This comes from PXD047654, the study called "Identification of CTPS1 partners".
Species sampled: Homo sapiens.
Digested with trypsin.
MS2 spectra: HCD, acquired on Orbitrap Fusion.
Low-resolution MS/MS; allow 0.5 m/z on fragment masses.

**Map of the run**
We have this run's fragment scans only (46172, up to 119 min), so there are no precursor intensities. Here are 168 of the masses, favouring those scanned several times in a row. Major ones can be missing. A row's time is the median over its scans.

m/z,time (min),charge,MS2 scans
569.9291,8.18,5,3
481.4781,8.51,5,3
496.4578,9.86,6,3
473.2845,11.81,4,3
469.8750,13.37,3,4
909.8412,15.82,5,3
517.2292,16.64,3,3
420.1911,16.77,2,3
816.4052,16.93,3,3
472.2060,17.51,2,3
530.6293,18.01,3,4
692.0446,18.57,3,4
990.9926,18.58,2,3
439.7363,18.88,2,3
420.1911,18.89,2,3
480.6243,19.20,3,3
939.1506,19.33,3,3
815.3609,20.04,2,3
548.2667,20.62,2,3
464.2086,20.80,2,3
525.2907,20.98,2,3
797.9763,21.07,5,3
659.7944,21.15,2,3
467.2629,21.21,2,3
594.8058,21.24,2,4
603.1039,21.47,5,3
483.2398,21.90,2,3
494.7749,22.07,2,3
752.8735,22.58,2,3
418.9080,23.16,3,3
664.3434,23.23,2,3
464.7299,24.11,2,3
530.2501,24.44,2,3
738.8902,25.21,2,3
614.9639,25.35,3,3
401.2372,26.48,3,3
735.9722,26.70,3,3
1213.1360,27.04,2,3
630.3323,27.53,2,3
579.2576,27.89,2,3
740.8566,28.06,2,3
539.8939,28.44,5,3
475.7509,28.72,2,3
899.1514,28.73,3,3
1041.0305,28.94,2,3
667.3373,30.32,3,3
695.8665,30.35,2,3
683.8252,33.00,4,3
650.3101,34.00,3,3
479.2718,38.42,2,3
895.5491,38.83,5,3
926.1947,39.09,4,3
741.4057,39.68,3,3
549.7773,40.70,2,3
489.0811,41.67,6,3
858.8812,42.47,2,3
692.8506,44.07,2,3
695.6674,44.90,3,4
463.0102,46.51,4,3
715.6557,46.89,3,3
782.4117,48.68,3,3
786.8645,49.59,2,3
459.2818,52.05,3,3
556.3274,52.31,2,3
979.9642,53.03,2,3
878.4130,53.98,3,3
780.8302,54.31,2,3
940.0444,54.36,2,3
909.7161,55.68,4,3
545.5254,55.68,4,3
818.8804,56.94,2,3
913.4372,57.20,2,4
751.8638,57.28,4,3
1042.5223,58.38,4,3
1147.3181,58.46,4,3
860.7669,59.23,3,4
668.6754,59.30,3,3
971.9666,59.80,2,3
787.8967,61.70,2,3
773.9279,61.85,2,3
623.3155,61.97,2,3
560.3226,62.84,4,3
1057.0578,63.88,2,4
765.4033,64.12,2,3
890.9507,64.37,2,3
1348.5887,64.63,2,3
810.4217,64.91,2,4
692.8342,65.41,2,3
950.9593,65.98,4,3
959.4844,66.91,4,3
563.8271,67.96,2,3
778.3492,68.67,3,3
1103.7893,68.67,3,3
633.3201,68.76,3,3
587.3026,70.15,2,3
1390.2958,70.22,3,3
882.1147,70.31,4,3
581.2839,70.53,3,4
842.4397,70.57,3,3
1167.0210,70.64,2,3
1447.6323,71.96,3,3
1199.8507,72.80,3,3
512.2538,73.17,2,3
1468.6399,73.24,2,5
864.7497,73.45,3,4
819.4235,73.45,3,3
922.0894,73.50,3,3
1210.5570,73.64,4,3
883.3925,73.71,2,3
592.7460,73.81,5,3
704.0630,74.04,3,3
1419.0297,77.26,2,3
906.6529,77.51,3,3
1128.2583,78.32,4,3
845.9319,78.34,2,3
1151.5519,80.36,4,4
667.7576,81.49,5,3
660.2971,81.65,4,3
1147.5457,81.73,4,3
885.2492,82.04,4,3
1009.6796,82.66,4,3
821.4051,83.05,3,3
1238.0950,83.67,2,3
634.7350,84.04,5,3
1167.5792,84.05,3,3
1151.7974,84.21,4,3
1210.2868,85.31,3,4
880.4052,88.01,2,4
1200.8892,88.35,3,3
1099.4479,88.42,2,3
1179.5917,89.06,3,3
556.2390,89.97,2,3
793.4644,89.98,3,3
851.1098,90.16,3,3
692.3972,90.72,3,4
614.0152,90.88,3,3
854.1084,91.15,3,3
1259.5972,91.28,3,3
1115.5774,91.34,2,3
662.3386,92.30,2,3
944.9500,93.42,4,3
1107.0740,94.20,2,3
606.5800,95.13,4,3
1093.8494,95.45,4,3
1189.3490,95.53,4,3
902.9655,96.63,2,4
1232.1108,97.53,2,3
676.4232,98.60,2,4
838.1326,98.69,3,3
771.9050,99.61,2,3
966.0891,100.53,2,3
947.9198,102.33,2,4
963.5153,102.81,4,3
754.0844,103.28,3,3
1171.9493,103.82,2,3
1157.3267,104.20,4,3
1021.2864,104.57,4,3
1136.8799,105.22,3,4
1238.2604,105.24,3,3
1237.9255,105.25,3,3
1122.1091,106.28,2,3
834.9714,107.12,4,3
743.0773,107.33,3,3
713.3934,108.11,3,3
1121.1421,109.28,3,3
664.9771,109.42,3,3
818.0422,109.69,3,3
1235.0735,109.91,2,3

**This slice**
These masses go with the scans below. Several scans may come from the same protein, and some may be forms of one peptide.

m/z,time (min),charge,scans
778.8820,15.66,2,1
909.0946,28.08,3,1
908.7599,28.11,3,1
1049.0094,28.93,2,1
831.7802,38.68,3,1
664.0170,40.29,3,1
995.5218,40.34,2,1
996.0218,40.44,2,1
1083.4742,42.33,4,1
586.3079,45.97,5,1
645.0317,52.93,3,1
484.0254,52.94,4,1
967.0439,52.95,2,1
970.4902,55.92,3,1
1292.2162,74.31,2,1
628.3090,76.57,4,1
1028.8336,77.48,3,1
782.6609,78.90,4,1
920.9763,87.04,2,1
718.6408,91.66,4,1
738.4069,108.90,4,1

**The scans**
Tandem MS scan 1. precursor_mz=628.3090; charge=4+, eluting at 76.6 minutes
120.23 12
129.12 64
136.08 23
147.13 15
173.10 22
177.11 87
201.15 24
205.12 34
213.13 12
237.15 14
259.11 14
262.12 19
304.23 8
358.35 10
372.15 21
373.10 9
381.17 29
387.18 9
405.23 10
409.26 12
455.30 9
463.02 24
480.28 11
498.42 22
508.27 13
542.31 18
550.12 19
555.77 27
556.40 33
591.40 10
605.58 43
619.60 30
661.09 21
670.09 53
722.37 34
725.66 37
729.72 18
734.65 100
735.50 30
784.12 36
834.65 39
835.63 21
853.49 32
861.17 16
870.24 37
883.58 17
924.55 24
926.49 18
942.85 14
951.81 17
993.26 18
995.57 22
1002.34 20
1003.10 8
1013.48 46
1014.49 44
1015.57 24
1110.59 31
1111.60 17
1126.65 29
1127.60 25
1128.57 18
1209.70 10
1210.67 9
Explained peaks: {"y1+": 147.13, "y5++": 304.23, "y6+": 722.37, "y7+": 853.49, "y8+": 924.55, "y9+": 995.57, "y9++": 498.42, "y10+": 1110.59, "y10++": 555.77, "y11+": 1209.70, "y11++": 605.58, "y12++": 670.09, "y13++": 734.65, "y14++": 784.12, "y15++": 834.65, "y16++": 870.24, "y18++": 1002.34, "b2+": 205.12, "b3+": 262.12, "b4+": 409.26, "b5+": 508.27, "y1-H2O+": 129.12, "b9-H2O+": 926.49, "a2+": 177.11, "a5+": 480.28, "y3+ or a4+": 381.17, "y5-NH3+ or b6-H2O+": 591.40, "y17++ or b18++": 951.81, "immonium F": 120.23, "immonium Y": 136.08, "y10+ isotope": 1111.60}
Best candidate: GFGFVTYATVEEVDAAMNARPHK (99%)
From: Heterogeneous nuclear ribonucleoprotein A1 (HNRNPA1, P09651) (or a close relative)

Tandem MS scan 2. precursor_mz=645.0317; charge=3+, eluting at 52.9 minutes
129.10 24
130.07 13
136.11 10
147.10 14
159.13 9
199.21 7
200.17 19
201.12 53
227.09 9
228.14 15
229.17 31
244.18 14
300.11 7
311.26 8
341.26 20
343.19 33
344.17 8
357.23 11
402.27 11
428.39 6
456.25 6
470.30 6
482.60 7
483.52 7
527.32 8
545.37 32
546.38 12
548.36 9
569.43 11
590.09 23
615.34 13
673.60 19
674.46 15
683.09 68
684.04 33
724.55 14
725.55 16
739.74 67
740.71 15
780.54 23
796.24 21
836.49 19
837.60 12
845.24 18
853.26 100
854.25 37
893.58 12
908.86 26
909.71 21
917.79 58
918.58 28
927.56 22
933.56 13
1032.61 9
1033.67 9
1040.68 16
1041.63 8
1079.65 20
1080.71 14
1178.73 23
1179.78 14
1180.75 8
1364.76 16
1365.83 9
Explained peaks: {"y1+": 147.10, "y5+": 545.37, "y6+": 673.60, "y7+": 836.49, "y8++": 482.60, "y9+": 1079.65, "y10+": 1178.73, "y10++": 590.09, "y11+": 1364.76, "y11++": 683.09, "y12++": 739.74, "y13++": 796.24, "y14++": 853.26, "y15++": 917.79, "b2+": 229.17, "b3+": 343.19, "b4+": 456.25, "b5+": 569.43, "y1-H2O+": 129.10, "y5-H2O+": 527.32, "a2+": 201.12, "immonium Y": 136.11, "immonium W": 159.13, "y5+ isotope": 546.38, "y9+ isotope": 1080.71, "y10+ isotope": 1179.78, "y11+ isotope": 1365.83}
Best candidate: VENLLWVDKYKPTSLK (99%)
From: Replication factor C subunit 1 (RFC1, P35251)

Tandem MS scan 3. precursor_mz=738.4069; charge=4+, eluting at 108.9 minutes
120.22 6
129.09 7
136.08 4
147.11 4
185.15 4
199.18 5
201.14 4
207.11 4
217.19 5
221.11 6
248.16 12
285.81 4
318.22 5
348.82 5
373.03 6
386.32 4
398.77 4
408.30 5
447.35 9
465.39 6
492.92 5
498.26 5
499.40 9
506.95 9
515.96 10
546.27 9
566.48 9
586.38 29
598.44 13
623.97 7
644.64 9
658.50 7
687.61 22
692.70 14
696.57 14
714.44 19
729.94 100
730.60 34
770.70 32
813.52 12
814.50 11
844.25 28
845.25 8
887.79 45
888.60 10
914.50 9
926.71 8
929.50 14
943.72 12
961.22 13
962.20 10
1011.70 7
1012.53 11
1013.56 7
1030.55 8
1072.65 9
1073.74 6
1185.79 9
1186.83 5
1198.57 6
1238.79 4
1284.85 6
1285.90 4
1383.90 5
Explained peaks: {"y1+": 147.11, "y6+": 658.50, "y9+": 943.72, "y10+": 1072.65, "y11+": 1185.79, "y12+": 1284.85, "y13+": 1383.90, "y13++": 692.70, "y15++": 770.70, "y16++": 844.25, "y17++": 887.79, "y18++": 961.22, "y19++": 1011.70, "b5+": 499.40, "b6+": 598.44, "b9+": 929.50, "b9++": 465.39, "b10+": 1030.55, "b10++": 515.96, "y1-H2O+": 129.09, "b10-H2O+": 1012.53, "b10-H2O++": 506.95, "immonium F": 120.22, "y10+ isotope": 1073.74, "y11+ isotope": 1186.83, "y12+ isotope": 1285.90}
Best candidate: TGRLAVDTDTFSFGVVVLETLAGQRAVK (99%)
From: Interleukin-1 receptor-associated kinase 1 (IRAK1, P51617)

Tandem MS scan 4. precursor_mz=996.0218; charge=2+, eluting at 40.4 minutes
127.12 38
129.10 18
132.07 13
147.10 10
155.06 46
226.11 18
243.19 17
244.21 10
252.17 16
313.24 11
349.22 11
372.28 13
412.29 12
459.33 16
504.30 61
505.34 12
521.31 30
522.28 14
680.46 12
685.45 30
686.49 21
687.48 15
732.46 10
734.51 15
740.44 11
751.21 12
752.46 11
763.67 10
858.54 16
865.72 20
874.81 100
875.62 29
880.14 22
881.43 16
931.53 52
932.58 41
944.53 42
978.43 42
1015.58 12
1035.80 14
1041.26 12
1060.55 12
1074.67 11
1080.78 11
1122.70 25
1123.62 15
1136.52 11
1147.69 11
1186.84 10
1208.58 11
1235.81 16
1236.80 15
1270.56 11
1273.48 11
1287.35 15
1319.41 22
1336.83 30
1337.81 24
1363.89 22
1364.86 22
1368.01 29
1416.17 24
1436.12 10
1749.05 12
Explained peaks: {"y1+": 147.10, "y4+": 459.33, "y10+": 1035.80, "y11+": 1122.70, "y12+": 1235.81, "y13+": 1336.83, "y14+": 1436.12, "y17++": 874.81, "b2+": 243.19, "y1-H2O+": 129.10, "y9-NH3+": 931.53, "y17-H2O++": 865.72, "b2-NH3+": 226.11, "y11+ isotope": 1123.62, "y12+ isotope": 1236.80, "y13+ isotope": 1337.81}
Best candidate: NQPTNVTLSSGFVADRGVK via the M+1 peak (90%)
From: Ribonucleases P/MRP protein subunit POP1 (POP1, Q99575)

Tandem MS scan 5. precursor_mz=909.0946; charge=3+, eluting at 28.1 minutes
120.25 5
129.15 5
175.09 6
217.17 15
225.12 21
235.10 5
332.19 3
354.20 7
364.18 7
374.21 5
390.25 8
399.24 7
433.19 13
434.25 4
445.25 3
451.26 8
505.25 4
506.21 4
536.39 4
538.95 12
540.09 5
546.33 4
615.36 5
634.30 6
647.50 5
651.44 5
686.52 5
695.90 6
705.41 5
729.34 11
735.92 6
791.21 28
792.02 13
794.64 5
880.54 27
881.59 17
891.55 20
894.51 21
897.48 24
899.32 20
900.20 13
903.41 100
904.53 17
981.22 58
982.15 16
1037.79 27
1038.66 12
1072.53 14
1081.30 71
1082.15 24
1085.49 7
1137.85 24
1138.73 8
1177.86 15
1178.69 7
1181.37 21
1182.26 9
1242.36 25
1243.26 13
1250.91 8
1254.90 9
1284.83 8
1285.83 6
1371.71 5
Explained peaks: {"y3+": 390.25, "y4+": 505.25, "y5+": 634.30, "y6+": 705.41, "y9+": 1085.49, "y11+": 1284.83, "y12+": 1371.71, "y12++": 686.52, "y13++": 735.92, "y16++": 880.54, "y18++": 981.22, "y20++": 1081.30, "y21++": 1137.85, "y22++": 1181.37, "y23++": 1254.90, "b2+": 217.17, "b3+": 364.18, "b4+": 451.26, "b6+": 651.44, "y1-H2O+": 129.15, "b4-H2O+": 433.19, "b5-H2O+": 546.33, "y19++ or b20-NH3++": 1037.79, "immonium F": 120.25, "b4-H2O+ isotope": 434.25, "y11+ isotope": 1285.83}
Best candidate: TDFSLSISNSSDVSAKDKHAEDNEK via the M+1 peak (95%)
From: Nucleolar protein 8 (NOL8, Q76FK4)

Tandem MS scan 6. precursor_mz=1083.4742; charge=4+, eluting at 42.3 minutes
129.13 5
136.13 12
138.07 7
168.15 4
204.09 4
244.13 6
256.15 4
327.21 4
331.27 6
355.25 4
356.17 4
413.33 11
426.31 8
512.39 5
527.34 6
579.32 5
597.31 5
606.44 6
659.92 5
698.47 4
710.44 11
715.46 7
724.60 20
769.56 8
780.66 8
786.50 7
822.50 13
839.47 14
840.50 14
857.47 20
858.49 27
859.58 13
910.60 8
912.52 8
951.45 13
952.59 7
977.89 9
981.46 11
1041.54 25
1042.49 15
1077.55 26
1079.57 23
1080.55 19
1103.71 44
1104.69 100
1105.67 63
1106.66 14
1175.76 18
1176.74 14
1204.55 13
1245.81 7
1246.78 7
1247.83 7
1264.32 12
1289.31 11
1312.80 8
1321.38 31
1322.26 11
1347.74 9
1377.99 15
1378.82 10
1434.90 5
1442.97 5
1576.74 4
Explained peaks: {"y2++": 138.07, "y5+": 606.44, "y7+": 822.50, "y8+": 951.45, "y22++": 1264.32, "y23++": 1321.38, "y24++": 1377.99, "b6+": 597.31, "b7+": 710.44, "b9+": 912.52, "b10+": 1041.54, "b11+": 1204.55, "b12++": 659.92, "b13++": 724.60, "b14+": 1576.74, "y1-H2O+": 129.13, "b6-H2O+": 579.32, "b4+ or b8++": 413.33, "immonium Y": 136.13, "y8+ isotope": 952.59, "b10+ isotope": 1042.49}
Best candidate: HSTSPSLDSEYNEELNEDDSQSDEKDQDAIETDAM(ox)IKK via the M+1 peak (85%) or other (15%)
From: Replication factor C subunit 1 (RFC1, P35251)

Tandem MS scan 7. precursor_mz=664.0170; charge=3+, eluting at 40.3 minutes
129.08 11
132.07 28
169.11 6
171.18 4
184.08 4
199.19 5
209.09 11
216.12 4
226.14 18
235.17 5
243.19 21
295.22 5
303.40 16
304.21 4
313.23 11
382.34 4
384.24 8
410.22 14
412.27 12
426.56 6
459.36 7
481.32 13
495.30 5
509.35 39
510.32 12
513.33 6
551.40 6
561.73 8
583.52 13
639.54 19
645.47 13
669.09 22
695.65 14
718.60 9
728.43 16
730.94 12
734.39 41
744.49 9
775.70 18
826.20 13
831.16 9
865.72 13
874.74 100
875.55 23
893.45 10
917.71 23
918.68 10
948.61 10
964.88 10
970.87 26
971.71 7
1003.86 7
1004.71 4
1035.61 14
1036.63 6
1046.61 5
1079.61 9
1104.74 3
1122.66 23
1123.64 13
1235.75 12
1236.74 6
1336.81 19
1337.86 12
Explained peaks: {"y3+": 303.40, "y4+": 459.36, "y6+": 645.47, "y7+": 744.49, "y9+": 948.61, "y10+": 1035.61, "y11+": 1122.66, "y11++": 561.73, "y12+": 1235.75, "y13+": 1336.81, "y13++": 669.09, "y14++": 718.60, "y15++": 775.70, "y16++": 826.20, "y17++": 874.74, "y17+++": 583.52, "b2+": 243.19, "y1-H2O+": 129.08, "y10-H2O++": 509.35, "y11-H2O+": 1104.74, "y17-H2O++": 865.72, "b2-NH3+": 226.14, "y10+ isotope": 1036.63, "y11+ isotope": 1123.64, "y12+ isotope": 1236.74, "y13+ isotope": 1337.86}
Best candidate: NQPTNVTLSSGFVADRGVK (99%)
From: Ribonucleases P/MRP protein subunit POP1 (POP1, Q99575)

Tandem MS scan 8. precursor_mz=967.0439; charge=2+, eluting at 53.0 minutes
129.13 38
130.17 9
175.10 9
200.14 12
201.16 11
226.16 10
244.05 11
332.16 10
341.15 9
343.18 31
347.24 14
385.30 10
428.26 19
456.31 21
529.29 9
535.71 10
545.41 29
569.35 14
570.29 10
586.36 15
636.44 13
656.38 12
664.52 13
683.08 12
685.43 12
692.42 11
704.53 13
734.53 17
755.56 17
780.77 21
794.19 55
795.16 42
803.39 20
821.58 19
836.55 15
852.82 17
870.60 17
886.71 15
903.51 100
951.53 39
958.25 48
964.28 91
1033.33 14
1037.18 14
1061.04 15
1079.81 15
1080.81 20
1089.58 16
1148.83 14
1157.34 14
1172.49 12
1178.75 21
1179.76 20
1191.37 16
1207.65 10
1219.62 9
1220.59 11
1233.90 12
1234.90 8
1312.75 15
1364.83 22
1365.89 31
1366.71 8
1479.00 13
Same neutral mass as scan 2, in a different charge state and at about the same time. Shared peaks include scan 2's b3+, b4+, b5+, y5+, y9+, y10+, y11+ and y11++.
Explained peaks: {"y3+": 347.24, "y5+": 545.41, "y9+": 1079.81, "y10+": 1178.75, "y11+": 1364.83, "y11++": 683.08, "b3+": 343.18, "b4+": 456.31, "b5+": 569.35, "b6+": 755.56, "b13++": 794.19, "y1-H2O+": 129.13, "y6-NH3+": 656.38, "b8-H2O+": 951.53, "a4+": 428.26, "y7+ or b7-H2O+": 836.55, "precursor-H2O++": 958.25}
Best candidate: VENLLWVDKYKPTSLK (99%)
From: Replication factor C subunit 1 (RFC1, P35251)

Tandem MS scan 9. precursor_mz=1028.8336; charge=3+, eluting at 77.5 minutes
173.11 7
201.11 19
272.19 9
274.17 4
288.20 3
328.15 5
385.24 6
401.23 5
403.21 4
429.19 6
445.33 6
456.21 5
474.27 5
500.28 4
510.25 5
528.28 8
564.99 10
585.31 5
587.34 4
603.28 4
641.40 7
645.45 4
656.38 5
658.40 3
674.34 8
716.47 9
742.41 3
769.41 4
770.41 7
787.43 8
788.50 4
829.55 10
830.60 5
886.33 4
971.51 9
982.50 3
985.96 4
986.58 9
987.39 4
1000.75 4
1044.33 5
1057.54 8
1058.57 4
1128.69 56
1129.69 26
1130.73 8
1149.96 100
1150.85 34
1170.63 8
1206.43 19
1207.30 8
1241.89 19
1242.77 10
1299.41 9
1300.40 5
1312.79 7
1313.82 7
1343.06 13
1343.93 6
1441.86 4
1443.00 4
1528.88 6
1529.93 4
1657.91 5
Explained peaks: {"y4+": 445.33, "y6+": 645.45, "y7+": 716.47, "y8+": 829.55, "y11+": 1128.69, "y11++": 564.99, "y13+": 1312.79, "y14+": 1441.86, "y15+": 1528.88, "y16+": 1657.91, "y17++": 886.33, "y22++": 1149.96, "y23++": 1206.43, "y25++": 1299.41, "y26++": 1343.06, "b2+": 201.11, "b3+": 272.19, "b4+": 401.23, "b6+": 603.28, "b7+": 674.34, "b8+": 787.43, "b6-H2O+": 585.31, "b7-H2O+": 656.38, "b8-H2O+": 769.41, "a2+": 173.11, "a10+": 971.51, "y24++ or y12+": 1241.89, "b8+ isotope": 788.50, "y8+ isotope": 830.60, "y11+ isotope": 1129.69, "y13+ isotope": 1313.82, "y15+ isotope": 1529.93}
Best candidate: AEAESDALPDDTVIESEALPSDIAAEARAK (99%)
From: ATP-dependent RNA helicase DDX24 (DDX24, Q9GZR7)

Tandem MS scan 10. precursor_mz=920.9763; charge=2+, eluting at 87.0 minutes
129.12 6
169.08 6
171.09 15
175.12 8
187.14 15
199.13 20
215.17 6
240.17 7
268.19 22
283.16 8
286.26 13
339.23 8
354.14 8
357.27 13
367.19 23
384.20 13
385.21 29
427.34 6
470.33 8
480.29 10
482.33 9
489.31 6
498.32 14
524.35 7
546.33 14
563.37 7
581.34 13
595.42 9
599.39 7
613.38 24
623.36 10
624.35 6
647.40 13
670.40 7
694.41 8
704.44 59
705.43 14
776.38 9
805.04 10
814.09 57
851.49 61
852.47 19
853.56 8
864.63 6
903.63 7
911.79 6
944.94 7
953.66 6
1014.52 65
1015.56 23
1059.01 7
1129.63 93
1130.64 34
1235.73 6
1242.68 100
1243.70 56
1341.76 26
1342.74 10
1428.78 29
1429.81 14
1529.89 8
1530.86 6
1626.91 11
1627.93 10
Explained peaks: {"y1+": 175.12, "y4+": 489.31, "y5+": 546.33, "y6+": 647.40, "y7+": 704.44, "y8+": 851.49, "y9+": 1014.52, "y10+": 1129.63, "y11+": 1242.68, "y12+": 1341.76, "y13+": 1428.78, "y14+": 1529.89, "y15+": 1626.91, "y15++": 814.09, "y16++": 864.63, "b2+": 215.17, "b6+": 599.39, "y2-NH3+": 286.26, "y3-H2O+": 384.20, "y15-H2O++": 805.04, "b5-H2O+": 482.33, "b6-H2O+": 581.34, "b7-H2O+": 694.41, "a2+": 187.14, "a4+ or y3-NH3+": 385.21, "y7+ isotope": 705.43, "y8+ isotope": 852.47, "y9+ isotope": 1015.56, "y10+ isotope": 1130.64, "y11+ isotope": 1243.70, "y12+ isotope": 1342.74, "y13+ isotope": 1429.81, "y14+ isotope": 1530.86, "y15+ isotope": 1627.93}
Best candidate: LTPTSVLDYFGTGSVQR (99%)
From: Replication factor C subunit 1 (RFC1, P35251)

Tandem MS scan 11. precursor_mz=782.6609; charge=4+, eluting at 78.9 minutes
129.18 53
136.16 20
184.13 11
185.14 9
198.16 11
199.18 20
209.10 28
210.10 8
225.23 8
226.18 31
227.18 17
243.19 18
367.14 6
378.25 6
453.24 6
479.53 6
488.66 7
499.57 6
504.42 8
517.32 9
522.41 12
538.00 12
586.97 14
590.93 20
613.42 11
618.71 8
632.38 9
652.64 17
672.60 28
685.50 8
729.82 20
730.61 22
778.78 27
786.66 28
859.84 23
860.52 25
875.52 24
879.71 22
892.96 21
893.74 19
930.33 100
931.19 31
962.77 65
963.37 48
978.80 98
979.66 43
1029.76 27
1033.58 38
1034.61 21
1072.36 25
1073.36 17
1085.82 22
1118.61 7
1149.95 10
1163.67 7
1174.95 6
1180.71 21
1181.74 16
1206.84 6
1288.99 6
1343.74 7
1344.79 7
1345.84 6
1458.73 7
Explained peaks: {"y4+": 504.42, "y5+": 632.38, "y8+": 875.52, "y9++": 488.66, "y10+": 1033.58, "y10++": 517.32, "y11+": 1180.71, "y11++": 590.93, "y12+": 1343.74, "y12++": 672.60, "y13+": 1458.73, "y16++": 879.71, "y18++": 978.80, "y20++": 1085.82, "y21++": 1149.95, "y26+++": 962.77, "b2+": 243.19, "b4+": 453.24, "b16++": 892.96, "y1-H2O+": 129.18, "y11-NH3+": 1163.67, "b2-H2O+": 225.23, "b2-NH3+": 226.18, "b5-H3PO4+": 522.41, "b7-H3PO4++": 367.14, "b8-H3PO4+": 860.52, "b10-H3PO4++": 538.00, "y14++ or b15-H3PO4++": 786.66, "y17++ or y25+++": 930.33, "immonium Y": 136.16, "y10+ isotope": 1034.61, "y11+ isotope": 1181.74, "y12+ isotope": 1344.79}
Best candidate: NKPLS(ph)PIKLTPTSVLDYFGTGSVQRSNK (95%)
From: Replication factor C subunit 1 (RFC1, P35251)

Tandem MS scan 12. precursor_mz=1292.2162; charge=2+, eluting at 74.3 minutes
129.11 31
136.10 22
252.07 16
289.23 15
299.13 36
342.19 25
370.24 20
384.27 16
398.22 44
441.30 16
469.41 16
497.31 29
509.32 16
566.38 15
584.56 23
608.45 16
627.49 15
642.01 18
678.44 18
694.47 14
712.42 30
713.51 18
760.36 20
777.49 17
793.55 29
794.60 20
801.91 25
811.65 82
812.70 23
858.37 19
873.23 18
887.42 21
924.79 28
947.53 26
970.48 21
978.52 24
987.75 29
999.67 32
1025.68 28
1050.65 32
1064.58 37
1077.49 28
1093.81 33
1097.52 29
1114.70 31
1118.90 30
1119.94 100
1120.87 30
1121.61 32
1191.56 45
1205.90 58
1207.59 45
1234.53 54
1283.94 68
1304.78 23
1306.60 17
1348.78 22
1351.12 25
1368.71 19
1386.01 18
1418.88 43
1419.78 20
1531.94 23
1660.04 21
Explained peaks: {"y3+": 289.23, "y12+": 1191.56, "y13+": 1304.78, "y14+": 1418.88, "y15+": 1531.94, "y16+": 1660.04, "y21++": 1093.81, "b3+": 299.13, "b4+": 398.22, "b5+": 497.31, "b7+": 712.42, "b8+": 811.65, "b9+": 924.79, "y1-H2O+": 129.11, "b6-NH3+": 608.45, "b7-H2O+": 694.47, "b8-H2O+": 793.55, "a5+": 469.41, "a4+ or y4-H2O+": 370.24, "b7+ isotope": 713.51, "b8+ isotope": 812.70, "y14+ isotope": 1419.78}
Best candidate: ALNVVQSVLQINLSNSTNRGSVAAK (90%)
From: Nucleolar protein 8 (NOL8, Q76FK4)

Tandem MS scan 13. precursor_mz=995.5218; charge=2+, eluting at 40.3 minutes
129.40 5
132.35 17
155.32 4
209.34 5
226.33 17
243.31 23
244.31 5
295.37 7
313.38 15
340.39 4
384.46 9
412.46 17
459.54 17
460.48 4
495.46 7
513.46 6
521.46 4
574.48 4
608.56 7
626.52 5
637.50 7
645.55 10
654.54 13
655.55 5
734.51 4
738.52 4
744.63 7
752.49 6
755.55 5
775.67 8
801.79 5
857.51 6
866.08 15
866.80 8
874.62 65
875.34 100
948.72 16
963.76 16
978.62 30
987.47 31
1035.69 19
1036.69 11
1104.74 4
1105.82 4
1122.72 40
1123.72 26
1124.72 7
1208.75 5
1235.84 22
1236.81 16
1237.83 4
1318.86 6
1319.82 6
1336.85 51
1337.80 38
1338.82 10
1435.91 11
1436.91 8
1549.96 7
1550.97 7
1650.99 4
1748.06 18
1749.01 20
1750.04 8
The same neutral mass as scan 7, at another charge and at about the same time. The peaks in common include that scan's y6+, y7+, y9+, y10+, y11+, y12+, y13+ and y15++.
Explained peaks: {"y4+": 459.54, "y5+": 574.48, "y6+": 645.55, "y7+": 744.63, "y9+": 948.72, "y10+": 1035.69, "y11+": 1122.72, "y12+": 1235.84, "y13+": 1336.85, "y14+": 1435.91, "y15+": 1549.96, "y15++": 775.67, "y16+": 1650.99, "y17+": 1748.06, "b2+": 243.31, "b3+": 340.39, "b6+": 654.54, "b7+": 755.55, "y11-H2O+": 1104.74, "y13-H2O+": 1318.86, "b2-NH3+": 226.33, "b6-NH3+": 637.50, "b7-NH3+": 738.52, "a6+": 626.52, "y17++ or y8-NH3+": 874.62, "precursor-NH3++": 987.47, "y4+ isotope": 460.48, "b6+ isotope": 655.55, "y10+ isotope": 1036.69, "y11-H2O+ isotope": 1105.82, "y11+ isotope": 1123.72, "y12+ isotope": 1236.81, "y13+ isotope": 1337.80, "y14+ isotope": 1436.91, "y15+ isotope": 1550.97, "y17+ isotope": 1749.01}
Best candidate: NQPTNVTLSSGFVADRGVK (99%)
From: Ribonucleases P/MRP protein subunit POP1 (POP1, Q99575)

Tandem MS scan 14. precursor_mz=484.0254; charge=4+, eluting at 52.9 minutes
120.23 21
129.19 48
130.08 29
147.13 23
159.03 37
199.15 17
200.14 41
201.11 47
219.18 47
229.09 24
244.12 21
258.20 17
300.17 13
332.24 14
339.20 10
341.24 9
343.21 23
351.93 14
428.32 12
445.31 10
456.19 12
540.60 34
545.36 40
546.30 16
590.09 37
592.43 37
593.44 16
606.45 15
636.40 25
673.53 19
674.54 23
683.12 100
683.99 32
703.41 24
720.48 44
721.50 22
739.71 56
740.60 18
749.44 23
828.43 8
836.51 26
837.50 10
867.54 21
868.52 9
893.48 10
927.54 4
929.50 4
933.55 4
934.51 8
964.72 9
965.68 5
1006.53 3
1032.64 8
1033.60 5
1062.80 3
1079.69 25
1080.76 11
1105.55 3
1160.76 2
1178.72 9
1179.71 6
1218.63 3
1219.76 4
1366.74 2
Same neutral mass as scan 8, at another charge and at about the same time. The peaks in common include that scan's b3+, b4+, y5+, y9+, y10+ and y11++.
Explained peaks: {"y1+": 147.13, "y5+": 545.36, "y6+": 673.53, "y7+": 836.51, "y8+": 964.72, "y9+": 1079.69, "y9++": 540.60, "y10+": 1178.72, "y10++": 590.09, "y11++": 683.12, "y12++": 739.71, "b2+": 229.09, "b3+": 343.21, "b4+": 456.19, "y1-H2O+": 129.19, "y10-H2O+": 1160.76, "b14-H2O++": 828.43, "a2+": 201.11, "a4+": 428.32, "immonium W": 159.03, "y5+ isotope": 546.30, "y8+ isotope": 965.68, "y9+ isotope": 1080.76, "y10+ isotope": 1179.71}
Best candidate: VENLLWVDKYKPTSLK (99%)
From: Replication factor C subunit 1 (RFC1, P35251)

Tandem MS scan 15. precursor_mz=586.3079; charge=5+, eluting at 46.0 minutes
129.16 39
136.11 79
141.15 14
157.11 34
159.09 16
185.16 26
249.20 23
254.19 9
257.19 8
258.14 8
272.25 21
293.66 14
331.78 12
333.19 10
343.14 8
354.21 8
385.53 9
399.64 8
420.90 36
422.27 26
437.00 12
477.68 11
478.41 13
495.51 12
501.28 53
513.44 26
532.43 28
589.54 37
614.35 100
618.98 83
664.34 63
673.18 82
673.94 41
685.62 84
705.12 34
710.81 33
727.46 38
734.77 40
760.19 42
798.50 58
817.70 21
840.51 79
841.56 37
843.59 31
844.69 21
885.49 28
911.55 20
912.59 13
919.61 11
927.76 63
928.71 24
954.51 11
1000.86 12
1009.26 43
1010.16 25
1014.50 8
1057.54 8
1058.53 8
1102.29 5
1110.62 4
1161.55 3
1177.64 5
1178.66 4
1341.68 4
Explained peaks: {"y2+": 272.25, "y4+": 513.44, "y4++": 257.19, "y7+": 840.51, "y7++": 420.90, "y8+": 954.51, "y13++": 760.19, "y14++": 817.70, "y16++": 927.76, "y16+++": 618.98, "y17++": 1009.26, "y17+++": 673.18, "y18+++": 710.81, "y19+++": 734.77, "b4+": 501.28, "b5+": 614.35, "b6+": 727.46, "b7+": 798.50, "b7++": 399.64, "b8+": 911.55, "b15+++": 589.54, "b22+++": 843.59, "y1-H2O+": 157.11, "y2-H2O+": 254.19, "b3-H2O+": 354.21, "immonium Y": 136.11, "y7+ isotope": 841.56, "b8+ isotope": 912.59}
Best candidate: SRQELIALYGYDIRSAHNPDDIKPR (99%)
From: Protein CASC3 (CASC3, O15234)

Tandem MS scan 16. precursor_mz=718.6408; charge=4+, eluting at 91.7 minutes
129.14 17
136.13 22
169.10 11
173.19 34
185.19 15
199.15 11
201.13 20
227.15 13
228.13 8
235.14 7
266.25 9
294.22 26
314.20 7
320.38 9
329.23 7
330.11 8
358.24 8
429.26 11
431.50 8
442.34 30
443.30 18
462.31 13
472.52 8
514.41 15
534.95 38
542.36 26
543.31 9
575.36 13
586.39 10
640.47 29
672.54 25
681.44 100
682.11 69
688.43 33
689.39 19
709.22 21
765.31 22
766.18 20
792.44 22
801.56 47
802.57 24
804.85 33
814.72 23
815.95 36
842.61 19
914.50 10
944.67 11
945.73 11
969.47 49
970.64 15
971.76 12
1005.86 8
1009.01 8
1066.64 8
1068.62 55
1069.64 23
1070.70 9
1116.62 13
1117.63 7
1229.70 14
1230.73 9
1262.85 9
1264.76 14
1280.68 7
Explained peaks: {"y3++": 173.19, "y4+": 442.34, "y6+": 640.47, "y8+": 842.61, "y10+": 1068.62, "y10++": 534.95, "y12+": 1264.76, "y13++": 681.44, "b2+": 185.19, "b3+": 314.20, "b5+": 542.36, "b12+": 1229.70, "b16++": 804.85, "y1-H2O+": 129.14, "b11+ or b22++": 1116.62, "y10+ isotope": 1069.64, "b12+ isotope": 1230.73}
Best candidate: LAEEVPPPPEGLIPAPPVPETTPTPPTK (99%)
From: Protein CASC3 (CASC3, O15234)

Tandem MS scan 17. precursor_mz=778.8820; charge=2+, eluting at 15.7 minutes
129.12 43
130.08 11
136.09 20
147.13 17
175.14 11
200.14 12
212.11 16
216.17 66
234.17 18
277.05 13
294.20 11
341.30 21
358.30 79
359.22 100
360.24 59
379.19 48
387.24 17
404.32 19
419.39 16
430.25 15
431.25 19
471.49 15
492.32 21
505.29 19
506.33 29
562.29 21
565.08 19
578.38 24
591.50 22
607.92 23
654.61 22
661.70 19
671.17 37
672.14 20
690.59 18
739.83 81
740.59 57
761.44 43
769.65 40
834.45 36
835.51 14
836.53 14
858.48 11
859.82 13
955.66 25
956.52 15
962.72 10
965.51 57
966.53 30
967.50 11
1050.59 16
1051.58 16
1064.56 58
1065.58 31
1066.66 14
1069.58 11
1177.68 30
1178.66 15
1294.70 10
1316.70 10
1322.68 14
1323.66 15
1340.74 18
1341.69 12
Explained peaks: {"y1+": 147.13, "y2+": 234.17, "y4+": 419.39, "y5+": 506.33, "y8+": 834.45, "y9+": 965.51, "y10+": 1064.56, "y11+": 1177.68, "y12+": 1340.74, "y12++": 671.17, "b2+": 216.17, "b3+": 379.19, "b4+": 492.32, "b5+": 591.50, "b9+": 1050.59, "b12+": 1322.68, "y1-H2O+": 129.12, "y12-NH3+": 1323.66, "b7-H2O+": 761.44, "a12+": 1294.70, "precursor-H2O++": 769.65, "immonium Y": 136.09, "y8+ isotope": 835.51, "y9+ isotope": 966.53, "y10+ isotope": 1065.58, "y11+ isotope": 1178.66, "y12+ isotope": 1341.69}
Best candidate: TNYLVMGRDSGQSK via the M+1 peak (99%)
From: Replication factor C subunit 1 (RFC1, P35251)

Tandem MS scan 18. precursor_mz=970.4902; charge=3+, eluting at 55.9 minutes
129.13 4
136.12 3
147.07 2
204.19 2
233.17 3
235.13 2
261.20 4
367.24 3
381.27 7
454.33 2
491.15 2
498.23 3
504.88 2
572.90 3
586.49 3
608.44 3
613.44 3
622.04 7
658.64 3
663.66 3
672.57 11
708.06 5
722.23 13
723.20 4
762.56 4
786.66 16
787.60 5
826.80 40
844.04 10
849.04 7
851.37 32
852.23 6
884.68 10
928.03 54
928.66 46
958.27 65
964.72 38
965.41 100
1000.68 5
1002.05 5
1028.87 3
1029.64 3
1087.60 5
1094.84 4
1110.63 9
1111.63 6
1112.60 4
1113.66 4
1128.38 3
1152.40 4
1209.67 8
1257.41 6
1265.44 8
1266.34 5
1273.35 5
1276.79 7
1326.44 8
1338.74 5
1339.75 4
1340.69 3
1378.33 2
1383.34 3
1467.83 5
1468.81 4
Compared with scan 1, the neutral mass is about 399.24 Da heavier. The peaks in common include scan 1's y1+, y10+, y11+ and y18++.
Explained peaks: {"y1+": 147.07, "y3+": 381.27, "y5+": 608.44, "y10+": 1110.63, "y11+": 1209.67, "y12+": 1338.74, "y13+": 1467.83, "y18++": 1002.05, "b8++": 454.33, "b11++": 622.04, "b12++": 672.57, "b13++": 722.23, "b14++": 786.66, "b15++": 851.37, "b17++": 958.27, "b23++": 1265.44, "b23+++": 844.04, "precursor-H2O+++": 964.72, "immonium Y": 136.12, "y10+ isotope": 1111.63, "y12+ isotope": 1339.75, "y13+ isotope": 1468.81}
Best candidate: RSRGFGFVTYATVEEVDAAMNARPHK (99%)
From: Heterogeneous nuclear ribonucleoprotein A1 (HNRNPA1, P09651) (or a close relative)

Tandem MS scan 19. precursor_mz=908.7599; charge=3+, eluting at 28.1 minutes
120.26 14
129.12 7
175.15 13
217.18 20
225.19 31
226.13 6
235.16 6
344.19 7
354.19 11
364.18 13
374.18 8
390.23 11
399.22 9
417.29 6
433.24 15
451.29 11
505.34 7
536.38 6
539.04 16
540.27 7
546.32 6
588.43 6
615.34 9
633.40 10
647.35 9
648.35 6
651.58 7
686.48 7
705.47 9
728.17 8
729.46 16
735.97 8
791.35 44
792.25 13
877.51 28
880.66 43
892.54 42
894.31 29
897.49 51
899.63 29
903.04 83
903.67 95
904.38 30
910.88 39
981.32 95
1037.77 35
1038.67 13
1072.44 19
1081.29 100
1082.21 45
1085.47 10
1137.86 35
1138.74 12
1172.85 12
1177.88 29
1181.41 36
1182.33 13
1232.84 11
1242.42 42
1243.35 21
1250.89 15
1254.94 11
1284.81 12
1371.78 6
Explained peaks: {"y3+": 390.23, "y4+": 505.34, "y6+": 705.47, "y9+": 1085.47, "y11+": 1284.81, "y12+": 1371.78, "y12++": 686.48, "y13++": 735.97, "y16++": 880.66, "y18++": 981.32, "y19++": 1037.77, "y20++": 1081.29, "y21++": 1137.86, "y22++": 1181.41, "y23++": 1254.94, "b2+": 217.18, "b3+": 364.18, "b4+": 451.29, "y1-H2O+": 129.12, "b4-H2O+": 433.24, "b5-H2O+": 546.32, "b6-H2O+": 633.40, "a5+": 536.38, "precursor-H2O+++": 903.04, "immonium F": 120.26}
Best candidate: TDFSLSISNSSDVSAKDKHAEDNEK (99%)
From: Nucleolar protein 8 (NOL8, Q76FK4)

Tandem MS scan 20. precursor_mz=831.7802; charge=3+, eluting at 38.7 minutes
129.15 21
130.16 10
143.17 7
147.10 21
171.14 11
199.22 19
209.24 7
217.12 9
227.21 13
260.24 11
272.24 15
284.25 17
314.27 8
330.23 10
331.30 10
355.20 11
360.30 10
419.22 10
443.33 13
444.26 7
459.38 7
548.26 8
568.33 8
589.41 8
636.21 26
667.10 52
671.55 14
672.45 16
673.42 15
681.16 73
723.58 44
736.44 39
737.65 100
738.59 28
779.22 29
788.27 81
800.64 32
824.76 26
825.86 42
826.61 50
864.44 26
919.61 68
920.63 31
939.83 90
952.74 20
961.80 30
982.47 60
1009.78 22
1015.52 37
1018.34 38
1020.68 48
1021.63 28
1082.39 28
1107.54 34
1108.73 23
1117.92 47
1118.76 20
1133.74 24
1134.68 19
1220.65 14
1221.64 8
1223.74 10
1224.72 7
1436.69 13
Explained peaks: {"y1+": 147.10, "y2+": 260.24, "y4+": 459.38, "y6++": 330.23, "y8+": 919.61, "y9+": 1020.68, "y10+": 1133.74, "y11++": 636.21, "y12++": 671.55, "b2+": 143.17, "b11+": 1223.74, "b12++": 681.16, "b13++": 737.65, "b14++": 788.27, "b17++": 961.80, "b18++": 1018.34, "b19++": 1082.39, "b20++": 1117.92, "y1-H2O+": 129.15, "y3-NH3+": 314.27, "b3-H2O+": 272.24, "b17-H2O++": 952.74, "precursor-H2O+++": 825.86, "y8+ isotope": 920.63, "y9+ isotope": 1021.63, "y10+ isotope": 1134.68, "b11+ isotope": 1224.72}
Best candidate: AAFTRAYNKEAHLTPYSLQAIK (99%)
From: Replication factor C subunit 1 (RFC1, P35251)

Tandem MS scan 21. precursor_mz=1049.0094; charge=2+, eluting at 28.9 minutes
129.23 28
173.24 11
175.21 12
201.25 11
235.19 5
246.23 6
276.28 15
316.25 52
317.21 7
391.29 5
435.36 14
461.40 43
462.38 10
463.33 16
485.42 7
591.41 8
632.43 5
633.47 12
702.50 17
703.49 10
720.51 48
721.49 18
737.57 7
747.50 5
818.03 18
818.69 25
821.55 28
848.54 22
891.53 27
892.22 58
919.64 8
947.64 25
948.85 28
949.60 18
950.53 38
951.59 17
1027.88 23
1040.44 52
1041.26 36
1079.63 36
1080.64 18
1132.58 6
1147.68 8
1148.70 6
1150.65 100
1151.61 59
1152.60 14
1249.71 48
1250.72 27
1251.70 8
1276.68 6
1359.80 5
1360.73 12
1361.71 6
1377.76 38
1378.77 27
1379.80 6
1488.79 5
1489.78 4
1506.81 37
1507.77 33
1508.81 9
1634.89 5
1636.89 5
Explained peaks: {"y1+": 175.21, "y2+": 246.23, "y4+": 461.40, "y6+": 633.47, "y8+": 821.55, "y9+": 950.53, "y10+": 1079.63, "y11+": 1150.65, "y12+": 1249.71, "y13+": 1377.76, "y14+": 1506.81, "y15+": 1634.89, "y15++": 818.03, "y16++": 891.53, "b2+": 201.25, "b3+": 316.25, "b4+": 463.33, "b5+": 591.41, "b7+": 848.54, "b8+": 947.64, "b10+": 1147.68, "b11+": 1276.68, "b15+": 1636.89, "y11-H2O+": 1132.58, "y14-H2O+": 1488.79, "a2+": 173.24, "a4+": 435.36, "a8+": 919.64, "b6-H2O+ or y7-H2O+": 702.50, "y7+ or b6+": 720.51, "b12-NH3+ or y13-NH3+": 1360.73, "precursor-H2O++": 1040.44, "y4+ isotope": 462.38, "y9+ isotope": 951.59, "y10+ isotope": 1080.64, "b10+ isotope": 1148.70, "y11+ isotope": 1151.61, "y12+ isotope": 1250.72, "y13+ isotope": 1378.77, "y14+ isotope": 1507.77}
Best candidate: SLDFKEQVAEETSGDSKAR (99%)
From: Replication factor C subunit 1 (RFC1, P35251)

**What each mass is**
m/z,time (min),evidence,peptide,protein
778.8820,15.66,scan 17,TNYLVMGRDSGQSK via the M+1 peak,RFC1
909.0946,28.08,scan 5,TDFSLSISNSSDVSAKDKHAEDNEK via the M+1 peak,NOL8
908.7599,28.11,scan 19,TDFSLSISNSSDVSAKDKHAEDNEK,NOL8
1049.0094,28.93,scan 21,SLDFKEQVAEETSGDSKAR,RFC1
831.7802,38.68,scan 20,AAFTRAYNKEAHLTPYSLQAIK,RFC1
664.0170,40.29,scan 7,NQPTNVTLSSGFVADRGVK,POP1
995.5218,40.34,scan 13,NQPTNVTLSSGFVADRGVK,POP1
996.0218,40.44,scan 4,NQPTNVTLSSGFVADRGVK via the M+1 peak,POP1
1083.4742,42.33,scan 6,HSTSPSLDSEYNEELNEDDSQSDEKDQDAIETDAM(ox)IKK via the M+1 peak,RFC1
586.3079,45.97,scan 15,SRQELIALYGYDIRSAHNPDDIKPR,CASC3
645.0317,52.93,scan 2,VENLLWVDKYKPTSLK,RFC1
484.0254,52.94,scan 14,VENLLWVDKYKPTSLK,RFC1
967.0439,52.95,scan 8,VENLLWVDKYKPTSLK,RFC1
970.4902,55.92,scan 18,RSRGFGFVTYATVEEVDAAMNARPHK,HNRNPA1 (or a close relative)
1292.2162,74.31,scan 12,ALNVVQSVLQINLSNSTNRGSVAAK,NOL8
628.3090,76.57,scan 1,GFGFVTYATVEEVDAAMNARPHK,HNRNPA1 (or a close relative)
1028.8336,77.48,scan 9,AEAESDALPDDTVIESEALPSDIAAEARAK,DDX24
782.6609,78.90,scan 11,NKPLS(ph)PIKLTPTSVLDYFGTGSVQRSNK,RFC1
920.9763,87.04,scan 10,LTPTSVLDYFGTGSVQR,RFC1
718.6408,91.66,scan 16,LAEEVPPPPEGLIPAPPVPETTPTPPTK,CASC3
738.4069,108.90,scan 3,TGRLAVDTDTFSFGVVVLETLAGQRAVK,IRAK1

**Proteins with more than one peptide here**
- Scans 1 and 18: 2 peptides of Heterogeneous nuclear ribonucleoprotein A1 (HNRNPA1, P09651). These scans cover residues 53-78 of its 372 residues. Each could also come from a close relative.
- Scans 2, 6, 8, 10, 11, 14, 17, 20 and 21: 7 peptides of Replication factor C subunit 1 (RFC1, P35251). These scans cover residues 152-179, 445-458, 552-570, 581-596, 1060-1081 and 1085-1122 of its 1148 residues.
- Scans 5, 12 and 19: 2 peptides of Nucleolar protein 8 (NOL8, Q76FK4). These scans cover residues 736-760 and 915-939 of its 1167 residues.
- Scans 15 and 16: 2 peptides of Protein CASC3 (CASC3, O15234). These scans cover residues 232-256 and 420-447 of its 703 residues.